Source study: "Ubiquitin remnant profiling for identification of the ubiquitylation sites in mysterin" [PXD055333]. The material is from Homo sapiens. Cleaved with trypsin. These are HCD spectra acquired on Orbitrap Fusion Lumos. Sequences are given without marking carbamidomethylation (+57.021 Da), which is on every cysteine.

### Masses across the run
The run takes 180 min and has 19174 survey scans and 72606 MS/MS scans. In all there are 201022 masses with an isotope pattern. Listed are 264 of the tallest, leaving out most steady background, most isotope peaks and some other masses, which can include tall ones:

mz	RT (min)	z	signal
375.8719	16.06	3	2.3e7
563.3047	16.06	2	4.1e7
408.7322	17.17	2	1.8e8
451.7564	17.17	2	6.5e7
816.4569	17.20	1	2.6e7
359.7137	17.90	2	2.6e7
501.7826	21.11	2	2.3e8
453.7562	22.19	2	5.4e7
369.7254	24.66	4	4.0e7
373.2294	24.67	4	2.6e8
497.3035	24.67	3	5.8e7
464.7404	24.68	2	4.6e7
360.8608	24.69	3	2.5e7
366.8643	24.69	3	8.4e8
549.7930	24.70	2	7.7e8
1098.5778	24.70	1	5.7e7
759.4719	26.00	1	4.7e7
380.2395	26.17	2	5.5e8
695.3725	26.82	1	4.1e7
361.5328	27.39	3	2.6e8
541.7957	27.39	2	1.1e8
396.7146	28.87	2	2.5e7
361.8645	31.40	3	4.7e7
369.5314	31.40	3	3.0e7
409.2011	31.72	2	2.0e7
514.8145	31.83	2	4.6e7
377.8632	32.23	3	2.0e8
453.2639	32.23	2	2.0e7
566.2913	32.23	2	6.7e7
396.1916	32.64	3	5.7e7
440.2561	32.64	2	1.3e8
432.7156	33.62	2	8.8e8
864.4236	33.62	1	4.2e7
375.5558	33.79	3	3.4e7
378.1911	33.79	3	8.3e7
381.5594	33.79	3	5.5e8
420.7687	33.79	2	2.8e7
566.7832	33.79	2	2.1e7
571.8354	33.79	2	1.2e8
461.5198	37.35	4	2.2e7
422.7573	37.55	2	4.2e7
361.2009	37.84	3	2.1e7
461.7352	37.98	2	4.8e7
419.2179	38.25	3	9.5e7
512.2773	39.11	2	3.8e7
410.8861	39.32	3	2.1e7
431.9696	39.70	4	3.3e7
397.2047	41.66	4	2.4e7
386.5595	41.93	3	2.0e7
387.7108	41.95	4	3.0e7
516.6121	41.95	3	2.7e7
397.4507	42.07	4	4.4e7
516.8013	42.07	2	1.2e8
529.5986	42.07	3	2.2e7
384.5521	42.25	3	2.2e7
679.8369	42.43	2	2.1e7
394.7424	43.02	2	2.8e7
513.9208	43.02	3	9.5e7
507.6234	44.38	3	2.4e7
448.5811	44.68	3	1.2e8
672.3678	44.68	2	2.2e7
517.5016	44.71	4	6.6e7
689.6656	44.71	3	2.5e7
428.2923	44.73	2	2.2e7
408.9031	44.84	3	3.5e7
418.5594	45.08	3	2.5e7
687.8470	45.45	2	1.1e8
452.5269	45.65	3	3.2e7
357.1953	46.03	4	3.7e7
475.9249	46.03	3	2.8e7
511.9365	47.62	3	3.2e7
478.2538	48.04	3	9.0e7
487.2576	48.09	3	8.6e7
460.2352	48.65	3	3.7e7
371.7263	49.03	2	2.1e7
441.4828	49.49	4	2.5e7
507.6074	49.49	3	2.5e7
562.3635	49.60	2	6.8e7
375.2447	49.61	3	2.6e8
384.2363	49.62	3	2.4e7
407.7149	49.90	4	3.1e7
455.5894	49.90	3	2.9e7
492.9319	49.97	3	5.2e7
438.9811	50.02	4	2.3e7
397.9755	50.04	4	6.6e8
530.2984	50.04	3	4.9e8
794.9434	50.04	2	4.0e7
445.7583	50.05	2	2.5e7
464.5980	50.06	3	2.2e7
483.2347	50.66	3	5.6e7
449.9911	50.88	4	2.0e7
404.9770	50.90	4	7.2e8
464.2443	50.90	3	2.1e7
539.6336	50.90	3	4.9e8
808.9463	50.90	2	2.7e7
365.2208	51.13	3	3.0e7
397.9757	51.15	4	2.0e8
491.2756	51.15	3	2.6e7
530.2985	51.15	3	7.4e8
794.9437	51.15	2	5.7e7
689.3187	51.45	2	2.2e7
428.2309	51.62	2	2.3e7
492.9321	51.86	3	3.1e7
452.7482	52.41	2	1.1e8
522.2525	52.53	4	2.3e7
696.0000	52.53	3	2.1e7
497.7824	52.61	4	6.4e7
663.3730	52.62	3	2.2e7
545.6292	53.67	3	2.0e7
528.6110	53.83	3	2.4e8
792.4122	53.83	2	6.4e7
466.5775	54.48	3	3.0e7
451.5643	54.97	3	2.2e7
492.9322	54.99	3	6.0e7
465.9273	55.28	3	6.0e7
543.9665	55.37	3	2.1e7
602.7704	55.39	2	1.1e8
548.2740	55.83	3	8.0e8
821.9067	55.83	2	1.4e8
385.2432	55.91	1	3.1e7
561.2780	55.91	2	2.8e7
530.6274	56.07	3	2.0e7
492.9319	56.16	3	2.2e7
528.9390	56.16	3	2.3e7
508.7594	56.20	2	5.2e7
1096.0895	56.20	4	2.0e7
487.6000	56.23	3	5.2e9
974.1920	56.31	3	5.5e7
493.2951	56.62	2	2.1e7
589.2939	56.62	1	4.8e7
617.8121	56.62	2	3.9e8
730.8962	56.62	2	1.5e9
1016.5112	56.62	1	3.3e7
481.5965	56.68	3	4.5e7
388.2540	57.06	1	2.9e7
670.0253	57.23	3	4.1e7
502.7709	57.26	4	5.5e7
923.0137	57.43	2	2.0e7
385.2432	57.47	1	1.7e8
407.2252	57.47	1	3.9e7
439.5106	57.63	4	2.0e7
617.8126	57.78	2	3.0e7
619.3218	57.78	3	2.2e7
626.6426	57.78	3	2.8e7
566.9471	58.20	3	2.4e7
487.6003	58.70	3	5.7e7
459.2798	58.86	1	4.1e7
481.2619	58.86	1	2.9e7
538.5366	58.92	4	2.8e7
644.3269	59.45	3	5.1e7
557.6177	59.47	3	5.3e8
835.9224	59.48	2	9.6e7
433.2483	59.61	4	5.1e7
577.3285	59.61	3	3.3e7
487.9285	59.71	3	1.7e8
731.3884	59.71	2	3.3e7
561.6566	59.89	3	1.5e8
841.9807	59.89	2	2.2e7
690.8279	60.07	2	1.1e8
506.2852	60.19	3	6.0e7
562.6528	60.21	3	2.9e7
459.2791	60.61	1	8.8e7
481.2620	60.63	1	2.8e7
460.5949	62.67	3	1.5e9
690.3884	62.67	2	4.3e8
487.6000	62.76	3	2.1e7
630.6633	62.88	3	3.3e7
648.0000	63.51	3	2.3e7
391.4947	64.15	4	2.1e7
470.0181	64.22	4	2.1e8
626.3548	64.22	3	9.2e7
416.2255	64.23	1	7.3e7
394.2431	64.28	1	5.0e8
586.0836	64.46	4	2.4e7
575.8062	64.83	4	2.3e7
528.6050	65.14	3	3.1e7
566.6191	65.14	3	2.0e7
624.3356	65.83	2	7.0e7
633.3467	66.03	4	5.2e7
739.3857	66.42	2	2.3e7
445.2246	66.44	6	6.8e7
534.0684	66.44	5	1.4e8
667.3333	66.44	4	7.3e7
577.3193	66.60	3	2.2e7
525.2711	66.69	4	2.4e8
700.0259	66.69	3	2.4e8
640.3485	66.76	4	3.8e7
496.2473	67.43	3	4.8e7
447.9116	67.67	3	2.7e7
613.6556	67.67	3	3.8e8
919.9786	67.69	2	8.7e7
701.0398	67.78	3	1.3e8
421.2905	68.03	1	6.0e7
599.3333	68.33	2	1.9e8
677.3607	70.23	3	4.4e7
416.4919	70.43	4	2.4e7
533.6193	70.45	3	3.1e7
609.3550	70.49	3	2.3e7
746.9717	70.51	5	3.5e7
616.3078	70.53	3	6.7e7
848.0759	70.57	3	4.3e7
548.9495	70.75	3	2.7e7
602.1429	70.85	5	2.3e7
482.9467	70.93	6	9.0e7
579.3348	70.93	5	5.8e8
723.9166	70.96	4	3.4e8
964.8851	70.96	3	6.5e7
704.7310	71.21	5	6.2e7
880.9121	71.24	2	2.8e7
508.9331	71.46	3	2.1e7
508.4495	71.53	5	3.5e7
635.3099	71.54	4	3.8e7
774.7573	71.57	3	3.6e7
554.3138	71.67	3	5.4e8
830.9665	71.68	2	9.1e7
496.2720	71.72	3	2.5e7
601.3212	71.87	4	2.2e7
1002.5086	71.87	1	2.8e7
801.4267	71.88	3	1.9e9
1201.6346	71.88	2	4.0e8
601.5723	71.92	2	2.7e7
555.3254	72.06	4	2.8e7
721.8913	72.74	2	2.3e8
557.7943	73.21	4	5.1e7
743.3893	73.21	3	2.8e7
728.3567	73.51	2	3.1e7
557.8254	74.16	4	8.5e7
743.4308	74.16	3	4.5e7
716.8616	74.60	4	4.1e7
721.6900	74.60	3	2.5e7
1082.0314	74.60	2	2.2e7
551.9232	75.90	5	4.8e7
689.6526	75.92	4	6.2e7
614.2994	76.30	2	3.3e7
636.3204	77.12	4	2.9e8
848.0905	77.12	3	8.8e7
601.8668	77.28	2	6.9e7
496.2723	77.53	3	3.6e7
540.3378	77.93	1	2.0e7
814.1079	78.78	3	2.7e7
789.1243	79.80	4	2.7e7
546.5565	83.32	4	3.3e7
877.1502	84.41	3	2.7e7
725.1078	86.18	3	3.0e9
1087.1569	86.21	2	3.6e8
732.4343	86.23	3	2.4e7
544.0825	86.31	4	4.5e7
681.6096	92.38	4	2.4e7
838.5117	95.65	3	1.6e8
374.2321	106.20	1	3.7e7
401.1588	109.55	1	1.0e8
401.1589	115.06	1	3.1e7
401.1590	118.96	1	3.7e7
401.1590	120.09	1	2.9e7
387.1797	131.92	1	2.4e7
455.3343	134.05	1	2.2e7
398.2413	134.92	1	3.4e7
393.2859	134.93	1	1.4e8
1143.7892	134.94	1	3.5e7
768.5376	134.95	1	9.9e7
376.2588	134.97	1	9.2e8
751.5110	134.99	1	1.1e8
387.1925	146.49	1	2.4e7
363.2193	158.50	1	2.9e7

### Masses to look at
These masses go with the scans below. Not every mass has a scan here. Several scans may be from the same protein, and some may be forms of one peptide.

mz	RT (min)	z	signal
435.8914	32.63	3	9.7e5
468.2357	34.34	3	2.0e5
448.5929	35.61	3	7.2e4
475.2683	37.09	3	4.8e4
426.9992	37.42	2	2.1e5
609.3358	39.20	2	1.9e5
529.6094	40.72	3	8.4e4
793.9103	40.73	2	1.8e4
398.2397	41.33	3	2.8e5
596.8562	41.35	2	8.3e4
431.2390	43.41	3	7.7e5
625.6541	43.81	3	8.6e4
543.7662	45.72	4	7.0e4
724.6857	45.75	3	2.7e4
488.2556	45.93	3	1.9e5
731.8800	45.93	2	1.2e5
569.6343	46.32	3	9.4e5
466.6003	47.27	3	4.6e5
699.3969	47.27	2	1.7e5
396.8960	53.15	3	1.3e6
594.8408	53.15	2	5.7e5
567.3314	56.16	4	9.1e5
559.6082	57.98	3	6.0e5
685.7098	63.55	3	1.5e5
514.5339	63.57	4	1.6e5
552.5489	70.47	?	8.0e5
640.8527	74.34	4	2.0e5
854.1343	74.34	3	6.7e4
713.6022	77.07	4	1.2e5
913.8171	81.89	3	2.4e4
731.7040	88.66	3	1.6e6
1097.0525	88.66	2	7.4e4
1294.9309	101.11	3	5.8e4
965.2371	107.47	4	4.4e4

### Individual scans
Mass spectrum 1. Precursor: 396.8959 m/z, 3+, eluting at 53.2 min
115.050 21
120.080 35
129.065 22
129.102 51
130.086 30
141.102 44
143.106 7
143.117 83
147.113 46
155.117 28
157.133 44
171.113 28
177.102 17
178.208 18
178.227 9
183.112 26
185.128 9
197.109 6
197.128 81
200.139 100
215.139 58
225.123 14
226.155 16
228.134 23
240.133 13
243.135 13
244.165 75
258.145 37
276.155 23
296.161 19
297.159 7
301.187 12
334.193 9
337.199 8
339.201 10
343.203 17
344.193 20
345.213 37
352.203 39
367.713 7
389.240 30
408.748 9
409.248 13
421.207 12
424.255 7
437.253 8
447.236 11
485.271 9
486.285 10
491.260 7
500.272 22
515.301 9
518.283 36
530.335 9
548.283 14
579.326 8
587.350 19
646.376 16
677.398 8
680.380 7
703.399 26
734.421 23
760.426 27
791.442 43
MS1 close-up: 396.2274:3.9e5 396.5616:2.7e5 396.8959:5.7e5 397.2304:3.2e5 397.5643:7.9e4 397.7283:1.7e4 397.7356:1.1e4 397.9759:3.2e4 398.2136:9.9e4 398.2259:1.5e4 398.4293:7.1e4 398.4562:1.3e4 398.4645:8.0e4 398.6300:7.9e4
Interpreted peaks: Imm-F at 120.080, y1-H2O at 129.102, y1-NH3 at 130.086, y1 at 147.113, a2 at 200.139, y2-H2O at 226.155, b2 at 228.134, y2 at 244.165, y3 at 345.213, y5 2+ at 367.713, b5-H2O at 437.253, internal GFK(gg) at 447.236, internal FK(gg)T at 491.260, internal GFK(gg)T at 548.283, y4 at 587.350, y5 at 734.421, y6 at 791.442
Proposed sequence: NIGLGFK(gg)TPK - 99%

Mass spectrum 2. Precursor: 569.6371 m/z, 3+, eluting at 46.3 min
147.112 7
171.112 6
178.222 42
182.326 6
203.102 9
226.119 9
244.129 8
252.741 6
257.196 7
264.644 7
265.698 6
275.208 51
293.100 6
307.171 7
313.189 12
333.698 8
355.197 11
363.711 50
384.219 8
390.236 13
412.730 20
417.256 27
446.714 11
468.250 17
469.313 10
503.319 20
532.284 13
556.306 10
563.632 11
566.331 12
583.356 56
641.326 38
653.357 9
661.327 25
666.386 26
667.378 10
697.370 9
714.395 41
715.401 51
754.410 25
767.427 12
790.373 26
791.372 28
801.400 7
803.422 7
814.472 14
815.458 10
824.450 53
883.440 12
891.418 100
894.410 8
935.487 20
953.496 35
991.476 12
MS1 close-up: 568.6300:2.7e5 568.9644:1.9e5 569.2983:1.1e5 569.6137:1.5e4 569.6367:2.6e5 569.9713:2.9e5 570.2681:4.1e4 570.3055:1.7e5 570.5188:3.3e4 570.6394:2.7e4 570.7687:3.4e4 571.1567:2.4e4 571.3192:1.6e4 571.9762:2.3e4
Interpreted peaks: y1 at 147.112, a2 at 171.112, y2-H2O at 257.196, y2 at 275.208, y5 2+ at 333.698, y6 2+ at 384.219, y3 at 390.236, y7 2+ at 412.730, y8-H2O 2+ at 468.250, y4 at 503.319, internal K(gg)EAI at 556.306, precursor-H2O 3+ at 563.632, b5 at 641.326, internal PK(gg)EAI at 653.357, y5 at 666.386, b6 at 754.410, y6 at 767.427, y13 2+ at 803.422, y7 at 824.450, b7 at 883.440, y8-H2O at 935.487, y8 at 953.496
Proposed sequence: TPK(gg)EAIEGTYIDKK - 99%

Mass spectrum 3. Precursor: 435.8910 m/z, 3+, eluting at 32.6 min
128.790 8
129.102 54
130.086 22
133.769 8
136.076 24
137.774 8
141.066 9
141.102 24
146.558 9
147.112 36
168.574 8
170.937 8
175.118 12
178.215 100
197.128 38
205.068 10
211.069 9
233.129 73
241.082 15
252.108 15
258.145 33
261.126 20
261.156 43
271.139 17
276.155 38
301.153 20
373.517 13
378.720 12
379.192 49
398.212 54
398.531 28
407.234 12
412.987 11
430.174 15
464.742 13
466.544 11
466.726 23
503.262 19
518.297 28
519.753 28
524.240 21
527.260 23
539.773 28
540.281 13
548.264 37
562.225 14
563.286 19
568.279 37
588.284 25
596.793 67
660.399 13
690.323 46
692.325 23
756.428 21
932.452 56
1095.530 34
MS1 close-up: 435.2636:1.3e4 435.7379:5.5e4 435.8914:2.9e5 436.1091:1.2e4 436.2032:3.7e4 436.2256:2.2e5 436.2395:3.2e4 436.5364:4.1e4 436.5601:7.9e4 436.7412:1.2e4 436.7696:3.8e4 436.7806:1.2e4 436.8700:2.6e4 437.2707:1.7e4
Interpreted peaks: y1-H2O at 129.102, y1-NH3 at 130.086, Imm-Y at 136.076, y1 at 147.112, y2 at 261.156, y3 at 398.212, internal YEH at 430.174, y6 2+ at 466.726, internal PYK(gg) at 503.262, y4 at 527.260, y7 2+ at 548.264, y8-NH3 2+ at 588.284, y8 2+ at 596.793, y5 at 690.323, y6 at 932.452, y7 at 1095.530
Proposed sequence: IPYK(gg)YEHNK - 99%

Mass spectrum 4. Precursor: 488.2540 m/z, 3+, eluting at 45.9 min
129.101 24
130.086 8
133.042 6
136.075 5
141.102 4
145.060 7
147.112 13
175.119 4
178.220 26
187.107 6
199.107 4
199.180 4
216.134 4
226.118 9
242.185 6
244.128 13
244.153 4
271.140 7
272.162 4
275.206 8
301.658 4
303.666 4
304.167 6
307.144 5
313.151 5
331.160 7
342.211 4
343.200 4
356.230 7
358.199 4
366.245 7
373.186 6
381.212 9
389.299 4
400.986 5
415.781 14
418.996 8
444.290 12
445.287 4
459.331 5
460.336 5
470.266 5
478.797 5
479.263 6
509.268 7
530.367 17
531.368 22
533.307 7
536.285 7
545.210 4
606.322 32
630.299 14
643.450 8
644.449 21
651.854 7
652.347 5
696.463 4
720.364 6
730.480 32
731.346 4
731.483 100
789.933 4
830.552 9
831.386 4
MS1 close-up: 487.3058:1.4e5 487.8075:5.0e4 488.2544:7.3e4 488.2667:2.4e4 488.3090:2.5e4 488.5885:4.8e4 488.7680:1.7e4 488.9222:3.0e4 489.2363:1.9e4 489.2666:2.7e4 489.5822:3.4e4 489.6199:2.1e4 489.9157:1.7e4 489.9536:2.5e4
Interpreted peaks: y1-H2O at 129.101, y1-NH3 at 130.086, Imm-C(cam) at 133.042, y1 at 147.112, y2-H2O at 216.134, y5 2+ at 303.666, b4-NH3 2+ at 307.144, b2 at 356.230, y3 at 381.212, b3 at 470.266, y4 at 509.268, y5 at 606.322, b4 at 630.299, y6 at 720.364
Proposed sequence: IK(gg)NCLNPQFSK - 99%
Further peaks fit a co-eluting peptide: SGVSLAALKK, charge 2, m/z 487.31; its peaks: b2 at 145.060, b3 at 244.128, y2 at 275.206, b4 at 331.160, y5 at 530.367, y6 at 643.450, y7 at 730.480

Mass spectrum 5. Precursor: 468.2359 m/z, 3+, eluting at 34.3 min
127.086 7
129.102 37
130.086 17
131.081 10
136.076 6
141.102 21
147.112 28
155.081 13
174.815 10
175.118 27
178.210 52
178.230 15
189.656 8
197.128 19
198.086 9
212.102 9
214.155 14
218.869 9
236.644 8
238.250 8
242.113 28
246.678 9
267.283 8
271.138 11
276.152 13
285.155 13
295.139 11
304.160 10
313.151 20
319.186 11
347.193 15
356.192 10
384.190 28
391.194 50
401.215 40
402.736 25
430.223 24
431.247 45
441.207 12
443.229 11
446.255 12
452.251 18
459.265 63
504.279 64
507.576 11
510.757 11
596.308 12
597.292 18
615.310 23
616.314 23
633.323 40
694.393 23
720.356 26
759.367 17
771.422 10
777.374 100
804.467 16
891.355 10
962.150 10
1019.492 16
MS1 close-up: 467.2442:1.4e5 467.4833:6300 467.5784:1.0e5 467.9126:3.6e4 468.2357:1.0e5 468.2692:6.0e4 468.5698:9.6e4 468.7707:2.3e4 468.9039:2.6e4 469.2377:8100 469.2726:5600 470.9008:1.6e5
Interpreted peaks: a2 at 127.086, b2 at 155.081, y1 at 175.118, b3 at 242.113, a4 at 285.155, b4-H2O at 295.139, y2 at 304.160, b4 at 313.151, a5 at 356.192, b5 at 384.190, y3 at 391.194, b9-H2O 2+ at 441.207, y4 at 504.279, y5-H2O at 615.310, y5 at 633.323, y6 at 720.356, y7-H2O at 759.367, y7 at 777.374
Proposed sequence: PGSAAK(gg)GSELSER - 99%

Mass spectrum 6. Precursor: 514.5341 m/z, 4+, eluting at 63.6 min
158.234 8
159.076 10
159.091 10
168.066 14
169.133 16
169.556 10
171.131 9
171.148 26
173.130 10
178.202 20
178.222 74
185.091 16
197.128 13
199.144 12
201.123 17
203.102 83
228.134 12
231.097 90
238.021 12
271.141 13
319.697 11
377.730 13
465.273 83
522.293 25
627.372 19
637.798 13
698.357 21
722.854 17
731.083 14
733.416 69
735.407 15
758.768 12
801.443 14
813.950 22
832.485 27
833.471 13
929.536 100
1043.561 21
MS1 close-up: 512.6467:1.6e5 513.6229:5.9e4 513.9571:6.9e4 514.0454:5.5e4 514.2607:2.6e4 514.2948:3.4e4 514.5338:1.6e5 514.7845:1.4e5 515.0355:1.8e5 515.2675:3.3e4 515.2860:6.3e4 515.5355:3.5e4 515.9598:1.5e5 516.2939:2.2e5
Interpreted peaks: Imm-W at 159.091, internal PV-CO at 169.133, internal VV-CO at 171.148, internal PV at 197.128, internal VV at 199.144, a2 at 203.102, internal NL at 228.134, b2 at 231.097, y7 2+ at 465.273, y8 2+ at 522.293, y5 at 733.416, y12 2+ at 813.950, y6 at 832.485, y7 at 929.536
Proposed sequence: TEVVK(gg)NNLNPVWRPFK - 90%

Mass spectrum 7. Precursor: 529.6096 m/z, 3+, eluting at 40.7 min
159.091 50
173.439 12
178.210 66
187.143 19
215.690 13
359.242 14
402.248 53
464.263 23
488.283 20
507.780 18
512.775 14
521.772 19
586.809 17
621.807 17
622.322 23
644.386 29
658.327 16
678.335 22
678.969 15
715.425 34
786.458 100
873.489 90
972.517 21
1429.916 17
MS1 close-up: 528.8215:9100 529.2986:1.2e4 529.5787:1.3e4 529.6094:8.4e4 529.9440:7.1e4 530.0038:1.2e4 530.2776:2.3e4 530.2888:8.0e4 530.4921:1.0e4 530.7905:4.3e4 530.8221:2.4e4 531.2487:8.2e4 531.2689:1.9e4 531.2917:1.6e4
Interpreted peaks: a2 at 187.143, y3 at 359.242, y4 at 488.283, y9 2+ at 586.809, y10 2+ at 622.322, y11-NH3 2+ at 678.335, y7 at 972.517
Proposed sequence: LTEAAEQNK(gg)EAIR - 90%

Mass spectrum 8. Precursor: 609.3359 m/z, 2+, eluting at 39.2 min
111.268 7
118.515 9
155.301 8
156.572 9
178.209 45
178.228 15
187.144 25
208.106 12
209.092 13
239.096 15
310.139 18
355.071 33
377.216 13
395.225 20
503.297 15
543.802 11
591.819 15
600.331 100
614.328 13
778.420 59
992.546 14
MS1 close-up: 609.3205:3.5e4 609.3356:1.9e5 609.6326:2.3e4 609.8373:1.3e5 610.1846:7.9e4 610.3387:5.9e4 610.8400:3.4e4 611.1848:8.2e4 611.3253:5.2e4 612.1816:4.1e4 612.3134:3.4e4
Interpreted peaks: b2-H2O at 208.106, b2-NH3 at 209.092, b3-NH3 at 310.139, y3 at 503.297, precursor-H2O 2+ at 600.331, y4-NH3 at 614.328, y5 at 778.420, y7 at 992.546
Proposed sequence: QPTIFQNK(gg)K - 75% / QPTIFQNKK(gg) - 15%

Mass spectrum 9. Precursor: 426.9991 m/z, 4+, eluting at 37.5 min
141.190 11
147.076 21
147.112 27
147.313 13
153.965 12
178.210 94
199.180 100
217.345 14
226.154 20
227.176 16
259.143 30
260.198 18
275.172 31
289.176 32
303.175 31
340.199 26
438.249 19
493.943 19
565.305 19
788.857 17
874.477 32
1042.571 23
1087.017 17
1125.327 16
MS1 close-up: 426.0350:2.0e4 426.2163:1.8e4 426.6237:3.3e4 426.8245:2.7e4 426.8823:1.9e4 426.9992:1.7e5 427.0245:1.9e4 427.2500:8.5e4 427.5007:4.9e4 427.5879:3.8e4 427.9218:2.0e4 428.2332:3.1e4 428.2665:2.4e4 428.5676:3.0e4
Interpreted peaks: y1 at 147.076, a2 at 199.180, b2 at 227.176, y2 at 275.172, internal PKN at 340.199, y6 at 874.477, y8 at 1042.571
Proposed sequence: LLPPKNPATK(gg)QQKQ - 65% / LLPPKNPATKQQK(gg)Q - 15% / LLPPK(gg)NPATKQQKQ - 5%

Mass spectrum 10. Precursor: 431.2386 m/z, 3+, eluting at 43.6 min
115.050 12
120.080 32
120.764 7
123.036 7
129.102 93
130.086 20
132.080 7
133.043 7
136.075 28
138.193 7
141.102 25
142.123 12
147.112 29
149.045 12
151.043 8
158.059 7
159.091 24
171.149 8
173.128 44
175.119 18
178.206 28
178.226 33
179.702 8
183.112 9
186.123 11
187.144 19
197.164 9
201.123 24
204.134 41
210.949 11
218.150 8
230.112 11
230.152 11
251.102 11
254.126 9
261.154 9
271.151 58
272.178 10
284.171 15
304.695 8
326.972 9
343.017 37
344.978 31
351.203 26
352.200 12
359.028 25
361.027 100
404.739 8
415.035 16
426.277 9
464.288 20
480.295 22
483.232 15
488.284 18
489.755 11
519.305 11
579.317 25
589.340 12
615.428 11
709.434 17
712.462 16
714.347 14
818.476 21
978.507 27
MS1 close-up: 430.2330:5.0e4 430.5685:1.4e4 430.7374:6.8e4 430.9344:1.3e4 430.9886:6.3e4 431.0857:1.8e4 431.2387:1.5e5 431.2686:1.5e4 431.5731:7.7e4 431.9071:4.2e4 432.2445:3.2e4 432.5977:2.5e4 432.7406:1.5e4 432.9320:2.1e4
Interpreted peaks: Imm-F at 120.080, y1-H2O at 129.102, y1-NH3 at 130.086, y1 at 147.112, y2-H2O at 186.123, y2 at 204.134, y3 at 351.203, y4 at 464.288, y5 at 579.317
Proposed sequence: K(gg)LDNKDLFGK - 50% / KLDNK(gg)DLFGK - 45%

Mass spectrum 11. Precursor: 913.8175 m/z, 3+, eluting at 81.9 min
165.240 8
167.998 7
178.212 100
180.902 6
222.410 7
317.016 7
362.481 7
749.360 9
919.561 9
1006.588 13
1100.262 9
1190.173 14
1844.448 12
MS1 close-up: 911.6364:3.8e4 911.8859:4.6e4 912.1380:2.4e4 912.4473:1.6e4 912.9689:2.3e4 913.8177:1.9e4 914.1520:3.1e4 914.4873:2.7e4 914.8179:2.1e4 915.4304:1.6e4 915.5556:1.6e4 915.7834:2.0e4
Interpreted peaks: y8 at 919.561, y9 at 1006.588, y20 2+ at 1190.173
Proposed sequence: SCLPQIK(gg)LYGPTNFSPIINHVAR - 60%

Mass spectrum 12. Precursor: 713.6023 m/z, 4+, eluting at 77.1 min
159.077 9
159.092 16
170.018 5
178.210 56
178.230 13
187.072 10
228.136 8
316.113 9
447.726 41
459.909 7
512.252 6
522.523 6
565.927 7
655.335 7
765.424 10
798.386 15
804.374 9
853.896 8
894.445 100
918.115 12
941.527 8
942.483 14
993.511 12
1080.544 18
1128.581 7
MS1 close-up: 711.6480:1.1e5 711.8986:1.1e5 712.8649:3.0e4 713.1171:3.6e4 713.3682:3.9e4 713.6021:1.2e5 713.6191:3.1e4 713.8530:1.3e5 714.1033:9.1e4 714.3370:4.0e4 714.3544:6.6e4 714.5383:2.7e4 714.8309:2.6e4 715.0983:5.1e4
Interpreted peaks: a2 at 159.077, Imm-W at 159.092, b2 at 187.072, b3 at 316.113, y8 2+ at 447.726, y4 at 512.252, y15 2+ at 798.386, y16-NH3 2+ at 853.896, y8 at 894.445, b8 at 942.483, y9 at 993.511, y10 at 1080.544, b9 at 1128.581
Proposed sequence: DAETGK(gg)ILWQGTEDLSVPGVEHEAR - 90%

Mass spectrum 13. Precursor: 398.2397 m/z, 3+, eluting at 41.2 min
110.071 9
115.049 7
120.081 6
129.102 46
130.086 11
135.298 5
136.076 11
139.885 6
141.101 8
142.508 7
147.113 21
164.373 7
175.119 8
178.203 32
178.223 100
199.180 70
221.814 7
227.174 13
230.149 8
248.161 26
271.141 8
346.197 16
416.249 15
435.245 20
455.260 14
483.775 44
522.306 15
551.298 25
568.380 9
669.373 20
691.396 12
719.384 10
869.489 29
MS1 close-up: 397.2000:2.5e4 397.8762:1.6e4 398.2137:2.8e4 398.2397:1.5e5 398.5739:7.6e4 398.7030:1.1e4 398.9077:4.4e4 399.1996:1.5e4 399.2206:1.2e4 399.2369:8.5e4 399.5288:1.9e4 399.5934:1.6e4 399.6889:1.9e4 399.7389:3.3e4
Interpreted peaks: y1-H2O at 129.102, y1-NH3 at 130.086, y1 at 147.113, a2 at 199.180, b2 at 227.174, y2-H2O at 230.149, y2 at 248.161, y4 at 416.249, y7 2+ at 435.245, y8 2+ at 483.775, internal PPK(gg)NPA at 719.384, y7 at 869.489
Proposed sequence: LLPPK(gg)NPATK - 99%

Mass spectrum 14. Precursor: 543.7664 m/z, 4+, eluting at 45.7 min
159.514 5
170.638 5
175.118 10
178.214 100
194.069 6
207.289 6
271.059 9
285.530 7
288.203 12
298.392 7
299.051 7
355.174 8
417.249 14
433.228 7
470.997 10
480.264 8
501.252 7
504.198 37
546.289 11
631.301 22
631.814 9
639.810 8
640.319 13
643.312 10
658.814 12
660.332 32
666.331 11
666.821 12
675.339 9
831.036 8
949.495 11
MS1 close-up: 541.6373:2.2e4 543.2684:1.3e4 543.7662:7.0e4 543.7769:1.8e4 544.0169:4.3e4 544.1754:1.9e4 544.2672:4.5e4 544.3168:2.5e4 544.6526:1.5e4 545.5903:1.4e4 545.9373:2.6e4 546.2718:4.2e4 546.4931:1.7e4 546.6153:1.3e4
Interpreted peaks: y1 at 175.118, y2 at 288.203, y3 at 417.249, b11-NH3 2+ at 631.301, b11 2+ at 639.810, y5-NH3 at 643.312, y5 at 660.332, b12-H2O 2+ at 666.331, b12-NH3 2+ at 666.821, b12 2+ at 675.339
Proposed sequence: QK(gg)QASHAQLGDAYDQEIR - 90%

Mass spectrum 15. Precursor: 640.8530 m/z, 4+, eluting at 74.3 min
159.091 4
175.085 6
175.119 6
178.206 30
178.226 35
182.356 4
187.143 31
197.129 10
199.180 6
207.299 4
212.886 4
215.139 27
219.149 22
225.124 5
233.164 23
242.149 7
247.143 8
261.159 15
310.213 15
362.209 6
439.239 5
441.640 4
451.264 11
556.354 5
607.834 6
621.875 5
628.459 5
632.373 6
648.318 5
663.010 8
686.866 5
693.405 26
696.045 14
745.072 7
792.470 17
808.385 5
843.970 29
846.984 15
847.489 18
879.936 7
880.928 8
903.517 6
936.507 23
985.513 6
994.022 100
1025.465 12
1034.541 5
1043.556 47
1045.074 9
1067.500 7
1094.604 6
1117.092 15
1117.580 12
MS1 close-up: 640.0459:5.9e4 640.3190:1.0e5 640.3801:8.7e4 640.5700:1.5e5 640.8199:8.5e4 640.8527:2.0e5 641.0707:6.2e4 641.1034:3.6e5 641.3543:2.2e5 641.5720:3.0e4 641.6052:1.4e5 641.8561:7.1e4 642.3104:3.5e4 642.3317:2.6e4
Interpreted peaks: y1 at 175.119, a2 at 187.143, b2-H2O at 197.129, b2 at 215.139, internal FV-CO at 219.149, internal LF-CO at 233.164, internal FV at 247.143, internal LF at 261.159, b3-H2O at 310.213, internal TLF at 362.209, internal GQPR at 439.239, y3 at 451.264, b5-H2O at 556.354, y16 3+ at 663.010, y4 at 693.405, y17 3+ at 696.045, y18 3+ at 745.072, y5 at 792.470, y13 2+ at 843.970, y15 2+ at 936.507, y16-NH3 2+ at 985.513, y16 2+ at 994.022, y17-H2O 2+ at 1034.541, y17 2+ at 1043.556, y8 at 1094.604, y18 2+ at 1117.092
Proposed sequence: LTLFVN(deam)GQPRPLESSQVK(gg)YLR - 90%

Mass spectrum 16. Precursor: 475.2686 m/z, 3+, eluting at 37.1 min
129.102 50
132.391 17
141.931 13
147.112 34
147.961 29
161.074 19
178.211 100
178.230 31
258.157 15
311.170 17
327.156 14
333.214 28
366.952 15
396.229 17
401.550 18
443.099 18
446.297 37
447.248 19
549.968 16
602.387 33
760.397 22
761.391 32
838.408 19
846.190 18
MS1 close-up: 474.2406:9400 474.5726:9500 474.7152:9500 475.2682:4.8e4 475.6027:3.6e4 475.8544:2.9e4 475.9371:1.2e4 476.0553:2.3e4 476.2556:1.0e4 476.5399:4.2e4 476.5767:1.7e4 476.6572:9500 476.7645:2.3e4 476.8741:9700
Interpreted peaks: y1-H2O at 129.102, y1 at 147.112, b4 2+ at 311.170, y3 at 333.214, y4 at 446.297, y6 at 602.387
Proposed sequence: KSYK(gg)NSGVISVK - 55% / K(gg)SYKNSGVISVK - 30%

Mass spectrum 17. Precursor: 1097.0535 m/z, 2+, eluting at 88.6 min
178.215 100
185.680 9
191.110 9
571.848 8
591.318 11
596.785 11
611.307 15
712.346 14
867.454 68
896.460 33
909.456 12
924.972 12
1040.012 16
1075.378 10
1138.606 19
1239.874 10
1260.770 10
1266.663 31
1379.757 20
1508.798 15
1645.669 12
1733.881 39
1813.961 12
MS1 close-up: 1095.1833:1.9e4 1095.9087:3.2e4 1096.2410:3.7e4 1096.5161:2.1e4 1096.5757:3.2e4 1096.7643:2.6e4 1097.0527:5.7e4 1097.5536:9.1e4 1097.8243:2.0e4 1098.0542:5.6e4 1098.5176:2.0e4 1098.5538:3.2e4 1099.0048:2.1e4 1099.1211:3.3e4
Interpreted peaks: y5 at 611.307, y6 at 712.346, y14 2+ at 867.454, y8 at 896.460, y15 2+ at 924.972, y9 at 1138.606, y10 at 1266.663, y11 at 1379.757, y12 at 1508.798, y14 at 1733.881
Proposed sequence: SGTVDPQELQK(gg)ALTTMGFR - 99%

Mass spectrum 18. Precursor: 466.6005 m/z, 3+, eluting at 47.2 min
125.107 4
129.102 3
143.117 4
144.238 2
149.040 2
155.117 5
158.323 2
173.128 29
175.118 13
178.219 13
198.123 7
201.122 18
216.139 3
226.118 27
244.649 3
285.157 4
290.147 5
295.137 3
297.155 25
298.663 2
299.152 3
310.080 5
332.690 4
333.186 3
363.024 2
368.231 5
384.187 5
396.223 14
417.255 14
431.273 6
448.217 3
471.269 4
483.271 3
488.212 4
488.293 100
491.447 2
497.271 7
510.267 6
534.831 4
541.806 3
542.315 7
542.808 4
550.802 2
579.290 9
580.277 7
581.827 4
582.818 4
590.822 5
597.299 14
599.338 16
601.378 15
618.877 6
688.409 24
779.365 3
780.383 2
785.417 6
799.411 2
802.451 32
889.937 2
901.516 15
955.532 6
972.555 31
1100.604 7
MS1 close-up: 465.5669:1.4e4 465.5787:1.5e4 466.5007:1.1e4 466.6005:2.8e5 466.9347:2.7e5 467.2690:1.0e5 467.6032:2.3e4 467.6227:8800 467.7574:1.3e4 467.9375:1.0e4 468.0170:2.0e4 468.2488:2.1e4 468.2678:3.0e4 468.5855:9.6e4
Interpreted peaks: a2 at 173.128, y1 at 175.118, internal PQ-CO at 198.123, b2 at 201.122, internal PQ at 226.118, y3 2+ at 244.649, internal AVN at 285.157, internal PQA at 297.155, internal SPQA at 384.187, internal PQAV at 396.223, y2 at 417.255, y3-NH3 at 471.269, y3 at 488.293, b5 at 497.271, internal PQAVN at 510.267, y9-H2O 2+ at 541.806, y10-NH3 2+ at 590.822, internal PQAVNS at 597.299, y10 2+ at 599.338, y4 at 601.378, y5 at 688.409, b8-NH3 at 780.383, y6-NH3 at 785.417, y6 at 802.451, y7 at 901.516, y8-NH3 at 955.532, y8 at 972.555, y9 at 1100.604
Proposed sequence: LSPQAVNSIAK(gg)R - 99%

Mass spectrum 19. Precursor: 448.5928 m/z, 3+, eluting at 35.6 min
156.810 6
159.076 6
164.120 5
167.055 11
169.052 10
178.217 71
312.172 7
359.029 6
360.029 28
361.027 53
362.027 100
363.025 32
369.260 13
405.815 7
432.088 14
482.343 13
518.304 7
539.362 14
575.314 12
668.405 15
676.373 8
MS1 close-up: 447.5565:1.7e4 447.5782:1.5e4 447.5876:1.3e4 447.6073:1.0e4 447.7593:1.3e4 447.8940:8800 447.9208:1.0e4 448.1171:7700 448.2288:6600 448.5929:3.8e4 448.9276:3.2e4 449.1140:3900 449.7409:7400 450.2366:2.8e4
Interpreted peaks: b3 at 369.260, b4 at 482.343, b5 at 539.362, y4 at 575.314, b6 at 668.405
Proposed sequence: RVLLGETGK(gg)EK - 95%

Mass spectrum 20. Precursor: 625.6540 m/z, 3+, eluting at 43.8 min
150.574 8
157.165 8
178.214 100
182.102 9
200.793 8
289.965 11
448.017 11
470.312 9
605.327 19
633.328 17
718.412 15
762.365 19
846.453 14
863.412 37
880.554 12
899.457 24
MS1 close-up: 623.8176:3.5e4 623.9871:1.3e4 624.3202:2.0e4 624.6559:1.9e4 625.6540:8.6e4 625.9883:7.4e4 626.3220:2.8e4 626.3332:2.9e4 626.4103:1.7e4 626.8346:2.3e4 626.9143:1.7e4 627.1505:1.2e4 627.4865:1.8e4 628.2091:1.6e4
Interpreted peaks: y5 at 633.328, y6 at 762.365, y7 at 863.412, b7 at 899.457
Proposed sequence: IKDK(gg)QGDITEDETIR - 50% / IK(gg)DKQGDITEDETIR - 40%

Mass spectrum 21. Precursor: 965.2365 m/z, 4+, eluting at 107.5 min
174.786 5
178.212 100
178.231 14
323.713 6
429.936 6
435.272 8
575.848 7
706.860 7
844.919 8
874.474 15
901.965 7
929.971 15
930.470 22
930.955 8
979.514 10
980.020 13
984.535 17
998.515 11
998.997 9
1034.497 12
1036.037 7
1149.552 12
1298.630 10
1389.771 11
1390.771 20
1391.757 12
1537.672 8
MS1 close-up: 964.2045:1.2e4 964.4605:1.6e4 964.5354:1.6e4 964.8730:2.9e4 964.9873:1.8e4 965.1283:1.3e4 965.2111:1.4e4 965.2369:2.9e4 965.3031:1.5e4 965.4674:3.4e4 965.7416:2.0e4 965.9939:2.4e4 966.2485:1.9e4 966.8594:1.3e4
Interpreted peaks: y3 at 435.272, y7 at 874.474, b18 2+ at 998.515, y8 at 1034.497, y9 at 1149.552
Proposed sequence: TQGQQVSSLK(gg)DLPTSPVDLVINCLDCPENVFLR at M+1 - 55%

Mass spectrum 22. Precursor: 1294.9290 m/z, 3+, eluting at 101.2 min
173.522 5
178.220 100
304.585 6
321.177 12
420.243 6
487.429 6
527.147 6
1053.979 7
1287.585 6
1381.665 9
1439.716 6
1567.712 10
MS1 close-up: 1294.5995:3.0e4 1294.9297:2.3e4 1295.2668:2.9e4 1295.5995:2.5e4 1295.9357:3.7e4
Interpreted peaks: y3 at 321.177, y4 at 420.243, y12 at 1381.665, y14 at 1567.712
Proposed sequence: FGVYDIDNK(gg)TIELSDDDFLGECECTLGQIVSSK at M+1 - 55%

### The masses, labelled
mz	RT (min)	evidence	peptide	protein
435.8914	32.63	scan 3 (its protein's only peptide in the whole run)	IPYK(gg)YEHNK	GNAQ (rests on one peptide)
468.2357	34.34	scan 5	PGSAAK(gg)GSELSER	EIF2B2
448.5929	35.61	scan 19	RVLLGETGK(gg)EK	RPS11
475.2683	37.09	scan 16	KSYK(gg)NSGVISVK (site uncertain)	CPNE3
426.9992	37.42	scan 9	LLPPKNPATK(gg)QQKQ (site uncertain)	CPNE3
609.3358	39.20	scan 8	QPTIFQNK(gg)K (site uncertain)	RPS11
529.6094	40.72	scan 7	LTEAAEQNK(gg)EAIR	NEFM
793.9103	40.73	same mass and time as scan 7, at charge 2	LTEAAEQNK(gg)EAIR	NEFM
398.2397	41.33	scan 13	LLPPK(gg)NPATK	CPNE3
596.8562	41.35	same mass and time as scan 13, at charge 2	LLPPK(gg)NPATK	CPNE3
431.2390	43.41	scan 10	K(gg)LDNKDLFGK (site uncertain)	CPNE3
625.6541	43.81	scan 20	IKDK(gg)QGDITEDETIR (site uncertain)	VPS36
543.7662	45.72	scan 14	QK(gg)QASHAQLGDAYDQEIR	NEFM
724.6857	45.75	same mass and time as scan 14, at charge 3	QK(gg)QASHAQLGDAYDQEIR	NEFM
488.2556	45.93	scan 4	IK(gg)NCLNPQFSK	CPNE3
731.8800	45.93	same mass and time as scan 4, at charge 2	IK(gg)NCLNPQFSK	CPNE3
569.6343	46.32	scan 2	TPK(gg)EAIEGTYIDKK	RPS11
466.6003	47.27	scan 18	LSPQAVNSIAK(gg)R	SRI
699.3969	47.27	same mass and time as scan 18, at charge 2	LSPQAVNSIAK(gg)R	SRI
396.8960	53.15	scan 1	NIGLGFK(gg)TPK	RPS11
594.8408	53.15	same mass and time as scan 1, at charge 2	NIGLGFK(gg)TPK	RPS11
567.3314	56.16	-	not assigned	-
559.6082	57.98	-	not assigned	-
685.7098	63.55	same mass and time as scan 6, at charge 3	TEVVK(gg)NNLNPVWRPFK	CPNE3
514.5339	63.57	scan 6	TEVVK(gg)NNLNPVWRPFK	CPNE3
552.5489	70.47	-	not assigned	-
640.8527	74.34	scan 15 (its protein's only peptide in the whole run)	LTLFVN(deam)GQPRPLESSQVK(gg)YLR	TFG (rests on one peptide)
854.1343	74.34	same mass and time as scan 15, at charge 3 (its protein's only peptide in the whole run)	LTLFVN(deam)GQPRPLESSQVK(gg)YLR	TFG (rests on one peptide)
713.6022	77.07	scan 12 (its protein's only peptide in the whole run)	DAETGK(gg)ILWQGTEDLSVPGVEHEAR	PDE6D (rests on one peptide)
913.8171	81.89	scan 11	SCLPQIK(gg)LYGPTNFSPIINHVAR (uncertain)	CPNE3, if the peptide is right
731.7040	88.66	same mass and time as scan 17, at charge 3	SGTVDPQELQK(gg)ALTTMGFR	SRI
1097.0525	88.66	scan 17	SGTVDPQELQK(gg)ALTTMGFR	SRI
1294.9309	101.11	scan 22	FGVYDIDNK(gg)TIELSDDDFLGECECTLGQIVSSK at M+1 (uncertain)	CPNE3, if the peptide is right
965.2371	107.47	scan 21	TQGQQVSSLK(gg)DLPTSPVDLVINCLDCPENVFLR at M+1 (uncertain)	EDC3, if the peptide is right

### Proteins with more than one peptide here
- Scans 1, 2, 8 and 19: 4 peptides of Small ribosomal subunit protein uS17 (RPS11, P62280). These scans cover residues 13-32 and 39-59 of its 158 residues.
- Scans 4, 6, 9, 10, 13 and 16: 6 peptides of Copine-3 (CPNE3, O75131). These scans cover residues 51-61, 149-158, 180-195, 259-270 and 524-537 of its 537 residues. Scans 11 and 22 may belong here too.
- Scans 7 and 14: 2 peptides of Neurofilament medium polypeptide (NEFM, P07197). These scans cover residues 138-155 and 299-311 of its 916 residues.
- Scans 17 and 18: 2 peptides of Sorcin (SRI, P30626). These scans cover residues 117-147 of its 198 residues.